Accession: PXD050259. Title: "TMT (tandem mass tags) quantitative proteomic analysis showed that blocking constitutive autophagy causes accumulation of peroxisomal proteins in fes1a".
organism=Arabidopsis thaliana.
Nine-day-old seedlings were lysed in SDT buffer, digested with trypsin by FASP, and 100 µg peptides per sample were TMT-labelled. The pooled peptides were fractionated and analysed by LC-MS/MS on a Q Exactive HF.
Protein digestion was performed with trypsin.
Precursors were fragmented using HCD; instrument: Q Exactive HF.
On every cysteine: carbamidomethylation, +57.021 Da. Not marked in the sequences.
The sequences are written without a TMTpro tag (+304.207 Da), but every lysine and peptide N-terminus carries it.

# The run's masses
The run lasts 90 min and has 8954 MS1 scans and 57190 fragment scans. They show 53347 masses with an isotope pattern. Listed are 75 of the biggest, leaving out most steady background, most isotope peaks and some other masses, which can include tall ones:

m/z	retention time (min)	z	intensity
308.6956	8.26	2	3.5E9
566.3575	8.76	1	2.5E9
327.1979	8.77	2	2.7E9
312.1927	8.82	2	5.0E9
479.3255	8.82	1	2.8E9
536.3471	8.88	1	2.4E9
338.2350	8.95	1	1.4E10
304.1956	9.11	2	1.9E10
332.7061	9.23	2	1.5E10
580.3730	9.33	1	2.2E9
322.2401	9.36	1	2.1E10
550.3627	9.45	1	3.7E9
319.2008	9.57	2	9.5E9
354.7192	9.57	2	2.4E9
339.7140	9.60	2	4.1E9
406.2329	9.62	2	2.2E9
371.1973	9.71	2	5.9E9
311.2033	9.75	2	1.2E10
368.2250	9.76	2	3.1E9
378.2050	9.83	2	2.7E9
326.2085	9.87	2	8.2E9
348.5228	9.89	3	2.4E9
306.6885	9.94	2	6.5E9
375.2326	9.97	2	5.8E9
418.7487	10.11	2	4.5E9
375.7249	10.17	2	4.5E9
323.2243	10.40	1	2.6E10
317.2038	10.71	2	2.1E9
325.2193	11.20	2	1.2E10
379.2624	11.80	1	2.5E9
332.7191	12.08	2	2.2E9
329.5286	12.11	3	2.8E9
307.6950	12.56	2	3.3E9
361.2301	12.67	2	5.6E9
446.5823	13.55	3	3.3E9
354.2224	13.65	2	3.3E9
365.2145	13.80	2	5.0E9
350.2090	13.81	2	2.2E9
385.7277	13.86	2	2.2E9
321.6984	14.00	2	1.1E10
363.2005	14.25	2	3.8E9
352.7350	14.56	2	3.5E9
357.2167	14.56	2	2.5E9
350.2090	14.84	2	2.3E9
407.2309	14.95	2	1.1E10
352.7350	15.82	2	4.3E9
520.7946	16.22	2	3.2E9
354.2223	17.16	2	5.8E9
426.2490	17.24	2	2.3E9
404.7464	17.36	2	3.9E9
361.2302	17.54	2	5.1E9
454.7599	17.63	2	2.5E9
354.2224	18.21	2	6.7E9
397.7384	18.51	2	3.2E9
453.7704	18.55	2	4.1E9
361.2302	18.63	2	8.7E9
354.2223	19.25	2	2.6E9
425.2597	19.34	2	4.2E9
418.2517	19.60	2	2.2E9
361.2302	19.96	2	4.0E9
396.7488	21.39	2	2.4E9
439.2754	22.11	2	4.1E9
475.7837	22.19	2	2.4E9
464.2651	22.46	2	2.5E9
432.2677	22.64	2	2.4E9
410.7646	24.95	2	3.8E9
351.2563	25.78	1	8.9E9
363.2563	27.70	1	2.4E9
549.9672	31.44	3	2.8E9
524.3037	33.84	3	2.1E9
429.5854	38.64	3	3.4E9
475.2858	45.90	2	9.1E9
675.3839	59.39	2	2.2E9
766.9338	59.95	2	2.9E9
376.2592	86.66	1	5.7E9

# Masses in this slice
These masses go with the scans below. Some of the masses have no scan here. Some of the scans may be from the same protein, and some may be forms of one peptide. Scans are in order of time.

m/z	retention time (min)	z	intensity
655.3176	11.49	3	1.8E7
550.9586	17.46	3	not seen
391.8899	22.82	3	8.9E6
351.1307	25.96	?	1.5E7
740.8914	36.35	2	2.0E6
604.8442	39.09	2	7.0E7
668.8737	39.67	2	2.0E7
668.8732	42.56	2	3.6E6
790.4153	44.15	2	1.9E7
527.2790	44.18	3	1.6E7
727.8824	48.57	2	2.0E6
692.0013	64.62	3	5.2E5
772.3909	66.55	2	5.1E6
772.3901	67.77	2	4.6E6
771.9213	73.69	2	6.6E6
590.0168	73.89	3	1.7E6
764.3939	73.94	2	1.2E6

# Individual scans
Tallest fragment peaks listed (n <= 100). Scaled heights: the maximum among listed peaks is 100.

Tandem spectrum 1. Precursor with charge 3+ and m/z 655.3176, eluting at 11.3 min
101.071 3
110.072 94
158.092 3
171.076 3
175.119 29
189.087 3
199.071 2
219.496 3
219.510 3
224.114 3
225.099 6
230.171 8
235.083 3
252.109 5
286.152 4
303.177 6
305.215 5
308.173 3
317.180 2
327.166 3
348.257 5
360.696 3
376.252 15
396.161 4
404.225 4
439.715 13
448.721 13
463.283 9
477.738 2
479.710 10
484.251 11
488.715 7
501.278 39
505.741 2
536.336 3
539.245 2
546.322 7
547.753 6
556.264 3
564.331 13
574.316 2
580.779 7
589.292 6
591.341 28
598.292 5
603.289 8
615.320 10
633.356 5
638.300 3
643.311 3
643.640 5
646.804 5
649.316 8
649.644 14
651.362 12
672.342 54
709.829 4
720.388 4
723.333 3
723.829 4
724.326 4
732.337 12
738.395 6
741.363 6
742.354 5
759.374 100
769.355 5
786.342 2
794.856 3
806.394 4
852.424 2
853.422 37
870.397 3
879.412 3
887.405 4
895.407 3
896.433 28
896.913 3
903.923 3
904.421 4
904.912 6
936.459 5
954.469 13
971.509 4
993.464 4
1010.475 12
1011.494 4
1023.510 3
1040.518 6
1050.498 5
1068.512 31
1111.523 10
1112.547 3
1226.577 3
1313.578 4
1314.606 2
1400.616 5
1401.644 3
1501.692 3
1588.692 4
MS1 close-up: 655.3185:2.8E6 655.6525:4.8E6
Likeliest peptide: ASTSSDTNHSGNPTQR - near certain
Labelled peaks:
* 101.071 = imm. Q
* 110.072 = imm. H
* 158.092 = y1-17
* 171.076 = int ST-18
* 175.119 = y1
* 189.087 = int ST
* 224.114 = int NH-28
* 225.099 = int HS
* 252.109 = int NH
* 286.152 = y2-17
* 303.177 = y2
* 305.215 = whole tag
* 327.166 = int PTQ
* 348.257 = a1
* 376.252 = b1
* 396.161 = int NHSG
* 404.225 = y3
* 439.715 = y8-18^2
* 448.721 = y8^2
* 463.283 = b2
* 484.251 = y4-17
* 501.278 = y4
* 505.741 = y9^2
* 536.336 = a3
* 546.322 = b3-18
* 547.753 = y10-17^2
* 556.264 = y10^2
* 564.331 = b3
* 598.292 = y5-17
* 603.289 = b9^2
* 615.320 = y5
* 633.356 = b4-18
* 646.804 = b10^2
* 649.316 = precursor-18^3
* 649.644 = precursor-17^3
* 651.362 = b4
* 672.342 = y6
* 720.388 = b5-18
* 723.333 = b12-18^2
* 723.829 = b12-17^2
* 724.326 = b12-17^2 13C
* 732.337 = b12^2
* 738.395 = b5
* 741.363 = y7-18
* 742.354 = y7-17
* 759.374 = y7
* 786.342 = y15-17^2
* 794.856 = y15^2
* 853.422 = b6
* 879.412 = y8-17
* 896.433 = y8
* 936.459 = b7-18
* 954.469 = b7
* 1010.475 = y9
* 1040.518 = a8
* 1050.498 = b8-18
* 1068.512 = b8
* 1111.523 = y10
* 1313.578 = y12
* 1400.616 = y13
* 1588.692 = y15

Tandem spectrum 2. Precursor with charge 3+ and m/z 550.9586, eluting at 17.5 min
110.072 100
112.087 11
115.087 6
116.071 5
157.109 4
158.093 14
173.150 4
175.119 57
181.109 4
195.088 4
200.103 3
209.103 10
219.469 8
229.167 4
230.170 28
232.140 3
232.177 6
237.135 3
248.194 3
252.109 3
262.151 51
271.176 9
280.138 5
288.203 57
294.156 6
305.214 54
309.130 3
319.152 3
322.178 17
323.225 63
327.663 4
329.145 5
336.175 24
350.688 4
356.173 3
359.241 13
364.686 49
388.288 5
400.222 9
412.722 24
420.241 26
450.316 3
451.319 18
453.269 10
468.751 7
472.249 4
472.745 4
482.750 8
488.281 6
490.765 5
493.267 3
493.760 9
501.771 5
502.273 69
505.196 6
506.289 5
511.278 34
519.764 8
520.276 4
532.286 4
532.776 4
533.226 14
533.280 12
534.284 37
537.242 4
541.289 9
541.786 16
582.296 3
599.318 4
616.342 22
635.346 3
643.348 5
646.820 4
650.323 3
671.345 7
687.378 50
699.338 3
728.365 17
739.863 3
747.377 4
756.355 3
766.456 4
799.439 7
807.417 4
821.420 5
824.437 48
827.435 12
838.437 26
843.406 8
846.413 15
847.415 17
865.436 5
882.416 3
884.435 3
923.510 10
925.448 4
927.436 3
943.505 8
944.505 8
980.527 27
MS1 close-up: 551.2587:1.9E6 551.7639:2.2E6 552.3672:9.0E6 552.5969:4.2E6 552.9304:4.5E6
Likeliest peptide: DNHGVHAQEALR - near certain
Labelled peaks:
* 110.072 = imm. H
* 112.087 = imm. R-17
* 157.109 = y1-18
* 158.093 = y1-17
* 175.119 = y1
* 181.109 = int HA-28
* 195.088 = int HG
* 200.103 = int AQ
* 209.103 = int HA
* 237.135 = int VH
* 252.109 = int NH
* 271.176 = y2-17
* 288.203 = y2
* 294.156 = int HGV
* 305.214 = whole tag
* 309.130 = int NHG
* 327.663 = b3-17^2
* 329.145 = int AQE
* 336.175 = b3^2
* 356.173 = b4-17^2
* 359.241 = y3
* 364.686 = b4^2
* 412.722 = y7^2
* 420.241 = b1
* 482.750 = b6^2
* 488.281 = y4
* 490.765 = y9^2
* 506.289 = a2
* 534.284 = b2
* 582.296 = b8^2
* 599.318 = y5-17
* 616.342 = y5
* 643.348 = a3
* 646.820 = b9^2
* 671.345 = b3
* 687.378 = y6
* 728.365 = b4
* 799.439 = a5
* 807.417 = y7-17
* 824.437 = y7
* 827.435 = b5
* 923.510 = y8
* 980.527 = y9

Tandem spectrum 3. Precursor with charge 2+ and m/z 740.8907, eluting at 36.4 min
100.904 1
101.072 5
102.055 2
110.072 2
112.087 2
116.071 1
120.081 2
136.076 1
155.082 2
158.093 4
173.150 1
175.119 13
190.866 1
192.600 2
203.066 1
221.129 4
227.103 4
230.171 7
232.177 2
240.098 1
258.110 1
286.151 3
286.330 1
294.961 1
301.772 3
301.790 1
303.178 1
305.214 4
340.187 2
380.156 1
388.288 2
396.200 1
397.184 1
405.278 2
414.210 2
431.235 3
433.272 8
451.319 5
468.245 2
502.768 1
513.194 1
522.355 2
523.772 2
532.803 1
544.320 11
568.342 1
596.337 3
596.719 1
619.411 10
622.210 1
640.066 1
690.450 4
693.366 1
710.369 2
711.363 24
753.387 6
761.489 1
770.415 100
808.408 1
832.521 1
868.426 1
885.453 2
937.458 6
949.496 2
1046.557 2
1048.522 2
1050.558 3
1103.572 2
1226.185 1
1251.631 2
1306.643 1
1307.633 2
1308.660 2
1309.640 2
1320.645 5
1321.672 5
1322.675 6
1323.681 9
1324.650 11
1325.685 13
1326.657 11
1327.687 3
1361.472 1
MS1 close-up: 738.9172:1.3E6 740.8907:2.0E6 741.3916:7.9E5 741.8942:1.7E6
Likeliest peptide: QYDPELQQR - near certain
Labelled peaks:
* 101.072 = imm. Q
* 102.055 = imm. E
* 112.087 = imm. R-17
* 136.076 = imm. Y
* 158.093 = y1-17
* 175.119 = y1
* 227.103 = int PE
* 286.151 = y2-17
* 303.178 = y2
* 305.214 = whole tag
* 340.187 = int PEL
* 405.278 = a1
* 414.210 = y3-17
* 431.235 = y3
* 433.272 = b1
* 468.245 = int PELQ
* 544.320 = y4
* 568.342 = a2
* 596.337 = b2
* 711.363 = b3
* 753.387 = y6-17
* 770.415 = y6
* 808.408 = b4
* 868.426 = y7-17
* 885.453 = y7
* 937.458 = b5

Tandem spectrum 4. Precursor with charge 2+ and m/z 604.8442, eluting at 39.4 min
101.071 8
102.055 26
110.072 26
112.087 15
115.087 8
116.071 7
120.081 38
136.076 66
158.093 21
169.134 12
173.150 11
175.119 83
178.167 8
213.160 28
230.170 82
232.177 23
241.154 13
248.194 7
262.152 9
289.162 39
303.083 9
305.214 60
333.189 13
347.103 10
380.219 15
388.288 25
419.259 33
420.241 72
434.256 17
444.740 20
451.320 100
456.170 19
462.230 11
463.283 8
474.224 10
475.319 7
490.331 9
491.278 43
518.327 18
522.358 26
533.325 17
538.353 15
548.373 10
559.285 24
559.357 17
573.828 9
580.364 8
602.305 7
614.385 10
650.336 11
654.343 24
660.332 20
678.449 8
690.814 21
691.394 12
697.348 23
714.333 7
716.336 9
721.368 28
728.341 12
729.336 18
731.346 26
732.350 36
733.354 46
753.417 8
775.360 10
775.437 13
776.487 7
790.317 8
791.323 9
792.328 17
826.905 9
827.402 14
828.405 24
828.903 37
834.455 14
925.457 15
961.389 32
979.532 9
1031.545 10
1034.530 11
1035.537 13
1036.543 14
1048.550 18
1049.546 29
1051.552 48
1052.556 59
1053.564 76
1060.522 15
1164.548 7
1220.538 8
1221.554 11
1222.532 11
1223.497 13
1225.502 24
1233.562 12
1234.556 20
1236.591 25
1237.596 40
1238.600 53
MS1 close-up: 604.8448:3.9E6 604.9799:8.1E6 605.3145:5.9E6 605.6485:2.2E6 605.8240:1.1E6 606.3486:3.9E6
Likeliest peptide: ESEAILSR - very likely
Labelled peaks:
* 102.055 = imm. E
* 112.087 = imm. R-17
* 158.093 = y1-17
* 175.119 = y1
* 262.152 = y2
* 305.214 = whole tag
* 434.256 = b1
* 559.357 = y5
* 650.336 = b3
* 721.368 = b4
* 775.437 = y7
* 834.455 = b5

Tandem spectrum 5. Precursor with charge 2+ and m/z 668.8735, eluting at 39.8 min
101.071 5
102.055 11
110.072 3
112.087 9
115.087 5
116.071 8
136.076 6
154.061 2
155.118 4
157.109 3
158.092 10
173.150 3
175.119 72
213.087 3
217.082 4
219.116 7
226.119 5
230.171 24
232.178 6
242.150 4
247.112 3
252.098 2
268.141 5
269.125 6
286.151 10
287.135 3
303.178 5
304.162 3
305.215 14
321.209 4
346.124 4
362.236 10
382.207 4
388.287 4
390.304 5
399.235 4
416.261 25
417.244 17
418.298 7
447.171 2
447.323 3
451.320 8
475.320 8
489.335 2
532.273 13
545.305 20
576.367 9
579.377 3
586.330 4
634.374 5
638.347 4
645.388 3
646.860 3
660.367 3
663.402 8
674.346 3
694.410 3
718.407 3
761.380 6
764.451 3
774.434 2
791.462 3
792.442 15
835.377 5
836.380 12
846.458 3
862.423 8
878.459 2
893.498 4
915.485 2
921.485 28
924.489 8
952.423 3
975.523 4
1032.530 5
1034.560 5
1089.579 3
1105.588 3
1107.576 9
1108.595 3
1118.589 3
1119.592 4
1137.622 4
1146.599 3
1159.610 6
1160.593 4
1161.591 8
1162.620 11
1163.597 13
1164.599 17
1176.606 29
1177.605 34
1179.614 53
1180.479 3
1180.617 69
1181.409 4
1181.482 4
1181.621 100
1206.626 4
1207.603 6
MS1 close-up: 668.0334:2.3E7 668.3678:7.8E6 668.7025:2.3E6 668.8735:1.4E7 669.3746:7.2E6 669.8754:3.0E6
Likeliest peptide: GLTSEELQR - near certain
Labelled peaks:
* 101.071 = imm. Q
* 102.055 = imm. E
* 112.087 = imm. R-17
* 157.109 = y1-18
* 158.092 = y1-17
* 175.119 = y1
* 286.151 = y2-17
* 303.178 = y2
* 305.215 = whole tag
* 346.124 = int SEE
* 362.236 = b1
* 399.235 = y3-17
* 416.261 = y3
* 447.171 = int TSEE
* 447.323 = a2
* 475.320 = b2
* 545.305 = y4
* 576.367 = b3
* 645.388 = b4-18
* 663.402 = b4
* 674.346 = y5
* 761.380 = y6
* 764.451 = a5
* 774.434 = b5-18
* 792.442 = b5
* 862.423 = y7
* 921.485 = b6
* 1034.560 = b7
* 1162.620 = b8

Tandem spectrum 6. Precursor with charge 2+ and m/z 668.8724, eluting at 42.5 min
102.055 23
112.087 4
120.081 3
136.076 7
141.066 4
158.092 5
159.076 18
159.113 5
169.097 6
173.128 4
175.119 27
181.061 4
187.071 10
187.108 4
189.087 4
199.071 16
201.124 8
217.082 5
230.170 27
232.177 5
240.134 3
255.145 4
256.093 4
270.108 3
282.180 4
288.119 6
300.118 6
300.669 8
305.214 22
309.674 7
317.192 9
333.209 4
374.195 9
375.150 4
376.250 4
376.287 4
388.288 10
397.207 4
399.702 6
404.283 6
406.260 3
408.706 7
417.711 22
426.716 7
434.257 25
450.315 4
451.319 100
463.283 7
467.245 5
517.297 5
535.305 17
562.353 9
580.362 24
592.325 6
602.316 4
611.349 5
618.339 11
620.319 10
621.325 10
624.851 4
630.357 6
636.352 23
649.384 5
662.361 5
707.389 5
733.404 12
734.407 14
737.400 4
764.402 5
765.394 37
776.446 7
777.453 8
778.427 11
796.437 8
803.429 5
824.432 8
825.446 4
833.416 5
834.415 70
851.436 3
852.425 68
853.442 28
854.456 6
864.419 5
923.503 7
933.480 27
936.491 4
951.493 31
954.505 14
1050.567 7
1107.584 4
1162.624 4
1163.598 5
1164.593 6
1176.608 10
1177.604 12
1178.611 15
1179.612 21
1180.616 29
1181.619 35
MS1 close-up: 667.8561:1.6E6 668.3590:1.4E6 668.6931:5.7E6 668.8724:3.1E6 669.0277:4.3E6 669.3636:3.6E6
Likeliest peptide: VSSEALEAAR - toss-up
Labelled peaks:
* 102.055 = imm. E
* 112.087 = imm. R-17
* 158.092 = y1-17
* 175.119 = y1
* 305.214 = whole tag
* 317.192 = y3
* 376.287 = a1
* 404.283 = b1
* 630.357 = y6
* 707.389 = b4
* 778.427 = b5
* 1162.624 = b9

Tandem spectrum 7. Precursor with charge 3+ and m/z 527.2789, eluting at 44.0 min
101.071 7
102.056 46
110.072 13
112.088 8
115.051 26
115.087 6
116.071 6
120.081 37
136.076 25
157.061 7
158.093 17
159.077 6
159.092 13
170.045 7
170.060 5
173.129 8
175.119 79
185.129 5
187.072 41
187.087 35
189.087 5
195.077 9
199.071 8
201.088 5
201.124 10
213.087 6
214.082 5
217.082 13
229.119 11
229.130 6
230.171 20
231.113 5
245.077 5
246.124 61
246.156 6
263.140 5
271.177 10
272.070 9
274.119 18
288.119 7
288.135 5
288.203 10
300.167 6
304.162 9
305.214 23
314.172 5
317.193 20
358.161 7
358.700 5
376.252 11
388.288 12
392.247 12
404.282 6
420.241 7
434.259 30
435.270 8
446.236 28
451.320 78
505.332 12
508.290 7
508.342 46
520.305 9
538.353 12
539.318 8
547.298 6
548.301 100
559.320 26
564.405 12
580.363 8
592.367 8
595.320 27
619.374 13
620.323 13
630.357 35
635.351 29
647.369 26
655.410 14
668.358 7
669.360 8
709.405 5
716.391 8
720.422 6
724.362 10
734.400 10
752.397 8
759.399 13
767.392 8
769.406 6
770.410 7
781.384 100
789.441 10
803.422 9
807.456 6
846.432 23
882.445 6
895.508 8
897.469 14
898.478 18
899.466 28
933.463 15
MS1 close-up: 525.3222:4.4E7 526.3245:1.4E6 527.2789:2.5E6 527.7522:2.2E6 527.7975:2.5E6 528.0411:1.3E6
Likeliest peptide: ENVSSEALEAAR - near certain
Labelled peaks:
* 102.056 = imm. E
* 112.088 = imm. R-17
* 158.093 = y1-17
* 175.119 = y1
* 229.130 = y2-17
* 246.156 = y2
* 288.119 = int SEA
* 300.167 = y3-17
* 305.214 = whole tag
* 314.172 = int EAL
* 317.193 = y3
* 434.259 = b1
* 446.236 = y4
* 520.305 = a2
* 548.301 = b2
* 559.320 = y5
* 619.374 = a3
* 630.357 = y6
* 647.369 = b3
* 716.391 = b4-18
* 734.400 = b4
* 759.399 = y7
* 803.422 = b5-18
* 846.432 = y8
* 933.463 = y9

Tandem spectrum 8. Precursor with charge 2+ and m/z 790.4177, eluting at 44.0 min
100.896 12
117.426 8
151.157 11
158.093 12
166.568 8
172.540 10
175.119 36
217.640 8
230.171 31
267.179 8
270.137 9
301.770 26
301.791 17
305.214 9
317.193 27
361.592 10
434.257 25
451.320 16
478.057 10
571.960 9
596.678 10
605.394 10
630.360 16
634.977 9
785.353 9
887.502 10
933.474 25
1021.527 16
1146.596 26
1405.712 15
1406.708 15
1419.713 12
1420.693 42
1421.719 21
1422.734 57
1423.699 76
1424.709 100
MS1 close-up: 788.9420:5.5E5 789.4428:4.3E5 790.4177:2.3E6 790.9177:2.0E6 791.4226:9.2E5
The same neutral mass as scan 7, in a different charge state and at about the same time. Recurring here: that scan's b1, y1, y3, y6 and y9.
Likeliest peptide: ENVSSEALEAAR - near certain
Labelled peaks:
* 158.093 = y1-17
* 175.119 = y1
* 305.214 = whole tag
* 317.193 = y3
* 434.257 = b1
* 630.360 = y6
* 933.474 = y9
* 1021.527 = b7
* 1146.596 = y11
* 1405.712 = b11
* 1406.708 = b11 13C

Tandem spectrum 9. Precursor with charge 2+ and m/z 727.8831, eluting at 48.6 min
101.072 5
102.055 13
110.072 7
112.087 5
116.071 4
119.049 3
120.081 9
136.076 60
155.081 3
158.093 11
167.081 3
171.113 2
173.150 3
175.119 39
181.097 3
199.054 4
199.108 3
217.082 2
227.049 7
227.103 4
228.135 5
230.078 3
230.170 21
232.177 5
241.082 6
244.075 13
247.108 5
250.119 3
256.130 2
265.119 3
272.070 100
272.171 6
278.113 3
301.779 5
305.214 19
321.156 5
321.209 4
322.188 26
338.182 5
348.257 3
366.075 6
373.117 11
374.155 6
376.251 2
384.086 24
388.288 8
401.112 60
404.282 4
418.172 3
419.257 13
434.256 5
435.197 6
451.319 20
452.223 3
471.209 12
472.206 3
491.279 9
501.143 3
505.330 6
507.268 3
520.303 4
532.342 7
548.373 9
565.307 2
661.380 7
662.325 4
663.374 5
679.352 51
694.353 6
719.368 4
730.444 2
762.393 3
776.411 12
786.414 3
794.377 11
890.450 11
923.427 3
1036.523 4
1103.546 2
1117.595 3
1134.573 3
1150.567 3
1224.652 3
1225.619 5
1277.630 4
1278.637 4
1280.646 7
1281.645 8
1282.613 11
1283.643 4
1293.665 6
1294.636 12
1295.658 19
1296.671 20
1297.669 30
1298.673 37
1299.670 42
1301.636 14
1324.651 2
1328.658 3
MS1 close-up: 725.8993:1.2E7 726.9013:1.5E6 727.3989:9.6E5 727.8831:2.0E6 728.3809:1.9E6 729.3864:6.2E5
Likeliest peptide: NIEDNLNYR - near certain
Labelled peaks:
* 102.055 = imm. E
* 112.087 = imm. R-17
* 136.076 = imm. Y
* 158.093 = y1-17
* 175.119 = y1
* 305.214 = whole tag
* 321.156 = y2-17
* 338.182 = y2
* 419.257 = b1
* 435.197 = y3-17
* 452.223 = y3
* 472.206 = int IEDN
* 532.342 = b2
* 565.307 = y4
* 661.380 = b3
* 662.325 = y5-17
* 679.352 = y5
* 719.368 = precursor-17^2
* 776.411 = b4
* 794.377 = y6
* 890.450 = b5
* 923.427 = y7
* 1117.595 = b7
* 1280.646 = b8
* 1281.645 = b8 13C

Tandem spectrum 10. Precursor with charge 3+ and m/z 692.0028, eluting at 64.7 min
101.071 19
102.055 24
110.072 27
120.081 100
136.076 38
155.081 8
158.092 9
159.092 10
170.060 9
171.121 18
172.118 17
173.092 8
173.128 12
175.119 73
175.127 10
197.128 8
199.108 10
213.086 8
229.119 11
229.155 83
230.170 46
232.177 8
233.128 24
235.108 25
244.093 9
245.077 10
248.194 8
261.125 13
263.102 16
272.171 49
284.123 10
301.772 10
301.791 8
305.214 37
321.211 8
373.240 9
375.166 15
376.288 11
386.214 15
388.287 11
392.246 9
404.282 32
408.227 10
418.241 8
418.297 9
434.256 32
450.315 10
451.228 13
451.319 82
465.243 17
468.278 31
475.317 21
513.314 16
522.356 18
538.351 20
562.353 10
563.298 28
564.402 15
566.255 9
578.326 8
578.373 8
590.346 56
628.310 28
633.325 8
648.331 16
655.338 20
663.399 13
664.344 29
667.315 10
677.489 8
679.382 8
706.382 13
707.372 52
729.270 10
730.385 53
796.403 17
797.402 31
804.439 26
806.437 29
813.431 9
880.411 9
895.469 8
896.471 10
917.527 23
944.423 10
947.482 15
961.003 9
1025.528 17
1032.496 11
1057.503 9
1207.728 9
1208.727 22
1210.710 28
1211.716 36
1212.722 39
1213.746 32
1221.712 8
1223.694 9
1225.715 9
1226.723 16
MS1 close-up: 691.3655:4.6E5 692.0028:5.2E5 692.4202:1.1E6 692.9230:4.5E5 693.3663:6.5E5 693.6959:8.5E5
Likeliest peptide: CLEVFDEM[+15.9949]PSQGVSR - very likely
Labelled peaks:
* 101.071 = imm. Q
* 102.055 = imm. E
* 120.081 = imm. F
* 158.092 = y1-17
* 175.119 = y1
* 305.214 = whole tag
* 418.241 = y4
* 465.243 = b1
* 578.326 = b2
* 633.325 = y6
* 679.382 = a3
* 707.372 = b3
* 730.385 = y7
* 806.437 = b4

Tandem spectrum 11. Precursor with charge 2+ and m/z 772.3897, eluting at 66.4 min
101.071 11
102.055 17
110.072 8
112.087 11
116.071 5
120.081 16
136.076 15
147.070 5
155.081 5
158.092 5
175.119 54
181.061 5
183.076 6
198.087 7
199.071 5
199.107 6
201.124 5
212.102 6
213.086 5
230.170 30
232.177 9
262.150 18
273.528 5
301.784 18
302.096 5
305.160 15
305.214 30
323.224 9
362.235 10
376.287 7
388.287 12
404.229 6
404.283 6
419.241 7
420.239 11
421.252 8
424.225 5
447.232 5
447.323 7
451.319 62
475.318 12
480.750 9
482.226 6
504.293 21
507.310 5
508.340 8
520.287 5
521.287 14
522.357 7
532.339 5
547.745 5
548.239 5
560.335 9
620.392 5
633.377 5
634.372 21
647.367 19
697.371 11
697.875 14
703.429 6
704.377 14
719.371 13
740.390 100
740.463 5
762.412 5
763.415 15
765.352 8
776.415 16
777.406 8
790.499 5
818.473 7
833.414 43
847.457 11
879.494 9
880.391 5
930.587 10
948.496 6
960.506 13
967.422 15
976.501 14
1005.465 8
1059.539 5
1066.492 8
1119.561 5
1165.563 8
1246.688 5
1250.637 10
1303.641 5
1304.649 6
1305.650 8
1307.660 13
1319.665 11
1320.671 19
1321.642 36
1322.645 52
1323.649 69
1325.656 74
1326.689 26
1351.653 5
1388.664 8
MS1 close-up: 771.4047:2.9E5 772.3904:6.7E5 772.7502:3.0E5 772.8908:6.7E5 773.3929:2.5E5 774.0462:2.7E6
Likeliest peptide: GLGDEAEM[+15.9949]VFR - near certain
Labelled peaks:
* 102.055 = imm. E
* 112.087 = imm. R-17
* 120.081 = imm. F
* 158.092 = y1-17
* 175.119 = y1
* 305.160 = y2-17
* 305.214 = whole tag
* 362.235 = b1
* 404.229 = y3-17
* 421.252 = y3
* 447.323 = a2
* 475.318 = b2
* 504.293 = y4-64
* 532.339 = b3
* 647.367 = b4
* 704.377 = y6-64
* 740.390 = precursor-64^2
* 776.415 = b5
* 833.414 = y7-64
* 847.457 = b6
* 880.391 = y7-17
* 948.496 = a7
* 976.501 = b7
* 1005.465 = y9-64
* 1351.653 = b10-18

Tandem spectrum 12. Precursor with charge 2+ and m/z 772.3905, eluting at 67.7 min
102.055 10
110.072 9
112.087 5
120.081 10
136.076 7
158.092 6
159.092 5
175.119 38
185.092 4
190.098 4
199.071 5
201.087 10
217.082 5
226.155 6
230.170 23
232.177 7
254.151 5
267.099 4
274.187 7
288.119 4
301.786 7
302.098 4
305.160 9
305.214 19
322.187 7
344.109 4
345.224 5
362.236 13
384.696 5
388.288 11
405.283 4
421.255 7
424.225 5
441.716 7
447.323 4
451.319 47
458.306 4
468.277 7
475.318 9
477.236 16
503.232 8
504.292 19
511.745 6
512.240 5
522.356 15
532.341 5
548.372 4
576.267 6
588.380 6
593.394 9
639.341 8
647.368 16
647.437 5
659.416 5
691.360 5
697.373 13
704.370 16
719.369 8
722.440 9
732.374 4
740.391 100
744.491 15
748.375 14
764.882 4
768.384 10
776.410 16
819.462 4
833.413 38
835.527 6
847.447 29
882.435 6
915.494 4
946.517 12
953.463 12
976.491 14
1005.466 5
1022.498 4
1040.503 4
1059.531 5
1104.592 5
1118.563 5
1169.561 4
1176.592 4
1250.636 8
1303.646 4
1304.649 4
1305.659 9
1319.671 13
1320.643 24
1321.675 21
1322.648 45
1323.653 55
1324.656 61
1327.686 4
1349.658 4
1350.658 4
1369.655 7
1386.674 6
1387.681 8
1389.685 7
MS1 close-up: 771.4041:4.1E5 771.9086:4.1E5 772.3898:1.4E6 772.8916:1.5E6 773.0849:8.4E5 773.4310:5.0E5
Same precursor as scan 11. Shared peaks include scan 11's b2, b3, b4, b5, b6, b7, y1 and y3.
Likeliest peptide: GLGDEAEM[+15.9949]VFR - near certain
Labelled peaks:
* 102.055 = imm. E
* 112.087 = imm. R-17
* 120.081 = imm. F
* 158.092 = y1-17
* 175.119 = y1
* 305.160 = y2-17
* 305.214 = whole tag
* 322.187 = y2
* 362.236 = b1
* 421.255 = y3
* 447.323 = a2
* 475.318 = b2
* 504.292 = y4-64
* 532.341 = b3
* 647.368 = b4
* 704.370 = y6-64
* 740.391 = precursor-64^2
* 776.410 = b5
* 833.413 = y7-64
* 847.447 = b6
* 976.491 = b7
* 1005.466 = y9-64
* 1059.531 = b8-64
* 1305.659 = b10-64
* 1369.655 = b10

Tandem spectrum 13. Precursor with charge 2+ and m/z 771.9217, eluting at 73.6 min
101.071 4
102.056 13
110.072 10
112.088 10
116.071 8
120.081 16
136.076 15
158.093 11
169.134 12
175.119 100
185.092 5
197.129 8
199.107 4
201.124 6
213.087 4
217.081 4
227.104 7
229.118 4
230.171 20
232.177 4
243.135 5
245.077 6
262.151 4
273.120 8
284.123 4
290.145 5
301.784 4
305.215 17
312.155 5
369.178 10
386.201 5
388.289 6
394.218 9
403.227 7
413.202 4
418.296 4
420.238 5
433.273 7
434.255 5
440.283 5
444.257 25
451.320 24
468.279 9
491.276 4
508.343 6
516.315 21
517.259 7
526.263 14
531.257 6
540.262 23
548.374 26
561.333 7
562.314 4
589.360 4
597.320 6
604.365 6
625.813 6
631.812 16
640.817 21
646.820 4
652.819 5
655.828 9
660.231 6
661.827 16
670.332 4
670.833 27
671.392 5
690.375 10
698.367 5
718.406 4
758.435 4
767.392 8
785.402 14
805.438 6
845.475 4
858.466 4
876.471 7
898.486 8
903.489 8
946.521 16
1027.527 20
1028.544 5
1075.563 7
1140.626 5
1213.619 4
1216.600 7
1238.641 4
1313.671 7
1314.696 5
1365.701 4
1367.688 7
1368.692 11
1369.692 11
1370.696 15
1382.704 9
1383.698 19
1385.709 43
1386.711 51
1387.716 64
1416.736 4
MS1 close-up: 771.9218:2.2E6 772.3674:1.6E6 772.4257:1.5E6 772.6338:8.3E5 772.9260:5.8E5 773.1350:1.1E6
Likeliest peptide: YETSLELLDR - near certain
Labelled peaks:
* 102.056 = imm. E
* 112.088 = imm. R-17
* 136.076 = imm. Y
* 158.093 = y1-17
* 175.119 = y1
* 273.120 = y2-17
* 290.145 = y2
* 305.215 = whole tag
* 386.201 = y3-17
* 403.227 = y3
* 440.283 = a1
* 468.279 = b1
* 516.315 = y4
* 597.320 = b2
* 698.367 = b3
* 758.435 = y6
* 767.392 = b4-18
* 785.402 = b4
* 845.475 = y7
* 898.486 = b5
* 946.521 = y8
* 1027.527 = b6
* 1075.563 = y9

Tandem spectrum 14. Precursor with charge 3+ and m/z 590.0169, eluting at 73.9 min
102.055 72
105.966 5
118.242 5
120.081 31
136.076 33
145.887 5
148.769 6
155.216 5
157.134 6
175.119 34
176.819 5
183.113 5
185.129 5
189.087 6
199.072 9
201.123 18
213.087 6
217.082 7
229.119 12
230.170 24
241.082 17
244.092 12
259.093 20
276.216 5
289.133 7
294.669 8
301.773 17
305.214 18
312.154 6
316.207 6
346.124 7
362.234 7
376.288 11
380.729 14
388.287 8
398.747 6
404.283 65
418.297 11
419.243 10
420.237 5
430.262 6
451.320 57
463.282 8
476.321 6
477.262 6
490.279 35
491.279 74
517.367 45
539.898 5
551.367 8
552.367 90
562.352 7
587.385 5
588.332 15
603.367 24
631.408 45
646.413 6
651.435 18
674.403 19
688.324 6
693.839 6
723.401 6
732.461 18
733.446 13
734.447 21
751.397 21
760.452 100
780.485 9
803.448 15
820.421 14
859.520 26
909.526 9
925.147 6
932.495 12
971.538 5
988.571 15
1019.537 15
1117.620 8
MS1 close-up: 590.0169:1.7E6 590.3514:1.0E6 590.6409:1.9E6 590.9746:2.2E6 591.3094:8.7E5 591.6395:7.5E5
Likeliest peptide: VINEVEEVTK - near certain
Labelled peaks:
* 102.055 = imm. E
* 305.214 = whole tag
* 376.288 = a1
* 404.283 = b1
* 451.320 = y1
* 517.367 = b2
* 552.367 = y2
* 631.408 = b3
* 651.435 = y3
* 732.461 = a4
* 760.452 = b4
* 780.485 = y4
* 859.520 = b5
* 909.526 = y5
* 971.538 = b6-17
* 988.571 = b6
Probably mixed in: GEPYSEEAIALMR, charge 3, m/z 590.64; its peaks: y1 175.119, y3 419.243, y4 490.279, b2 491.279, b3 588.332, y5 603.367, y6 674.403, b4 751.397, y7 803.448

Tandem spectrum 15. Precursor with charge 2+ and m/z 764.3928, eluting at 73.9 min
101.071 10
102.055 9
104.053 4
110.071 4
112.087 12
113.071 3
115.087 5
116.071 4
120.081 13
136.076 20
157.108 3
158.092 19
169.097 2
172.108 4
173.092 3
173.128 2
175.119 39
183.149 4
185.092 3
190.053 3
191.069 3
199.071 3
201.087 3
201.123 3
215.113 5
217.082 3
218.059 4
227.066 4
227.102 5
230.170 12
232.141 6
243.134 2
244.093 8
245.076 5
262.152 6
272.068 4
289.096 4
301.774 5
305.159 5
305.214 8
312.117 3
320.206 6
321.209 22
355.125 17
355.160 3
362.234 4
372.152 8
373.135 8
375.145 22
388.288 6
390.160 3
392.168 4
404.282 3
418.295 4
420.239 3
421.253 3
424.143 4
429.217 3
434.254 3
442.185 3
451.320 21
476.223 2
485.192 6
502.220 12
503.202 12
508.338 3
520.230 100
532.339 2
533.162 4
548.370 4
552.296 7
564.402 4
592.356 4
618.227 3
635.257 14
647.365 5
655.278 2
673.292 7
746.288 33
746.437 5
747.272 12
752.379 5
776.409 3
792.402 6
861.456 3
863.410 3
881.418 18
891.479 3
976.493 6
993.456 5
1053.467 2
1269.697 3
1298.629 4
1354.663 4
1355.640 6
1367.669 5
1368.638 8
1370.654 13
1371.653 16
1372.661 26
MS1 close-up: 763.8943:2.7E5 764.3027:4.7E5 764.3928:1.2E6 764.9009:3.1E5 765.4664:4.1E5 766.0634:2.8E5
Against scan 11, the neutral mass is about 15.99 Da lighter. The peaks in common include that scan's b1, b3, b4, b5, b7, y1 and y3.
Likeliest peptide: GLGDEAEMVFR - near certain
Labelled peaks:
* 102.055 = imm. E
* 104.053 = imm. M
* 112.087 = imm. R-17
* 120.081 = imm. F
* 157.108 = y1-18
* 158.092 = y1-17
* 175.119 = y1
* 305.159 = y2-17
* 305.214 = whole tag
* 362.234 = b1
* 421.253 = y3
* 532.339 = b3
* 552.296 = y4
* 647.365 = b4
* 752.379 = y6
* 776.409 = b5
* 863.410 = y7-18
* 881.418 = y7
* 976.493 = b7
* 1053.467 = y9

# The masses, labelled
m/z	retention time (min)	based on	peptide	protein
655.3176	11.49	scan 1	ASTSSDTNHSGNPTQR	PTAC2
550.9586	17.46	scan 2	DNHGVHAQEALR	RPL10C
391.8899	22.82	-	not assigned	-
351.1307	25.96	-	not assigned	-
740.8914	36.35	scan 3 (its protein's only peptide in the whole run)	QYDPELQQR	hypothetical protein (A0A7G2EEZ1) (rests on one peptide)
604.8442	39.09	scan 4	ESEAILSR	PTAC2
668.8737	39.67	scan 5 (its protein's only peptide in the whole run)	GLTSEELQR	UKL1 (rests on one peptide)
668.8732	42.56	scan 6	VSSEALEAAR (uncertain)	RPL10C (or a close relative), if the peptide is right
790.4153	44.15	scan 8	ENVSSEALEAAR	RPL10C (or a close relative)
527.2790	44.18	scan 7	ENVSSEALEAAR	RPL10C (or a close relative)
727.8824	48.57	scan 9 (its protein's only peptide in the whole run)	NIEDNLNYR	RAD50 (rests on one peptide)
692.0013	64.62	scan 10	CLEVFDEM[+15.9949]PSQGVSR	PTAC2
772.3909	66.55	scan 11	GLGDEAEM[+15.9949]VFR	PTAC2
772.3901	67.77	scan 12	GLGDEAEM[+15.9949]VFR	PTAC2
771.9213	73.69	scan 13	YETSLELLDR	PTAC2
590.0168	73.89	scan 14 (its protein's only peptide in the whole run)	VINEVEEVTK	At5g58770 (rests on one peptide)
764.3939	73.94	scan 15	GLGDEAEMVFR	PTAC2

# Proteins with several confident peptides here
- Scans 1, 4, 10, 11, 12, 13 and 15: 5 peptides of Pentatricopeptide repeat-containing protein At1g74850, chloroplastic (PTAC2, Q9S7Q2). These scans cover residues 160-174, 192-201, 261-271, 510-517 and 834-849 of its 862 residues.
- Scans 2, 7 and 8: 2 peptides of Large ribosomal subunit protein uL16x (RPL10C, Q93W22). These scans cover residues 58-69 and 142-153 of its 221 residues. 1 of the peptides could also come from a close relative. Scan 6 may belong here too.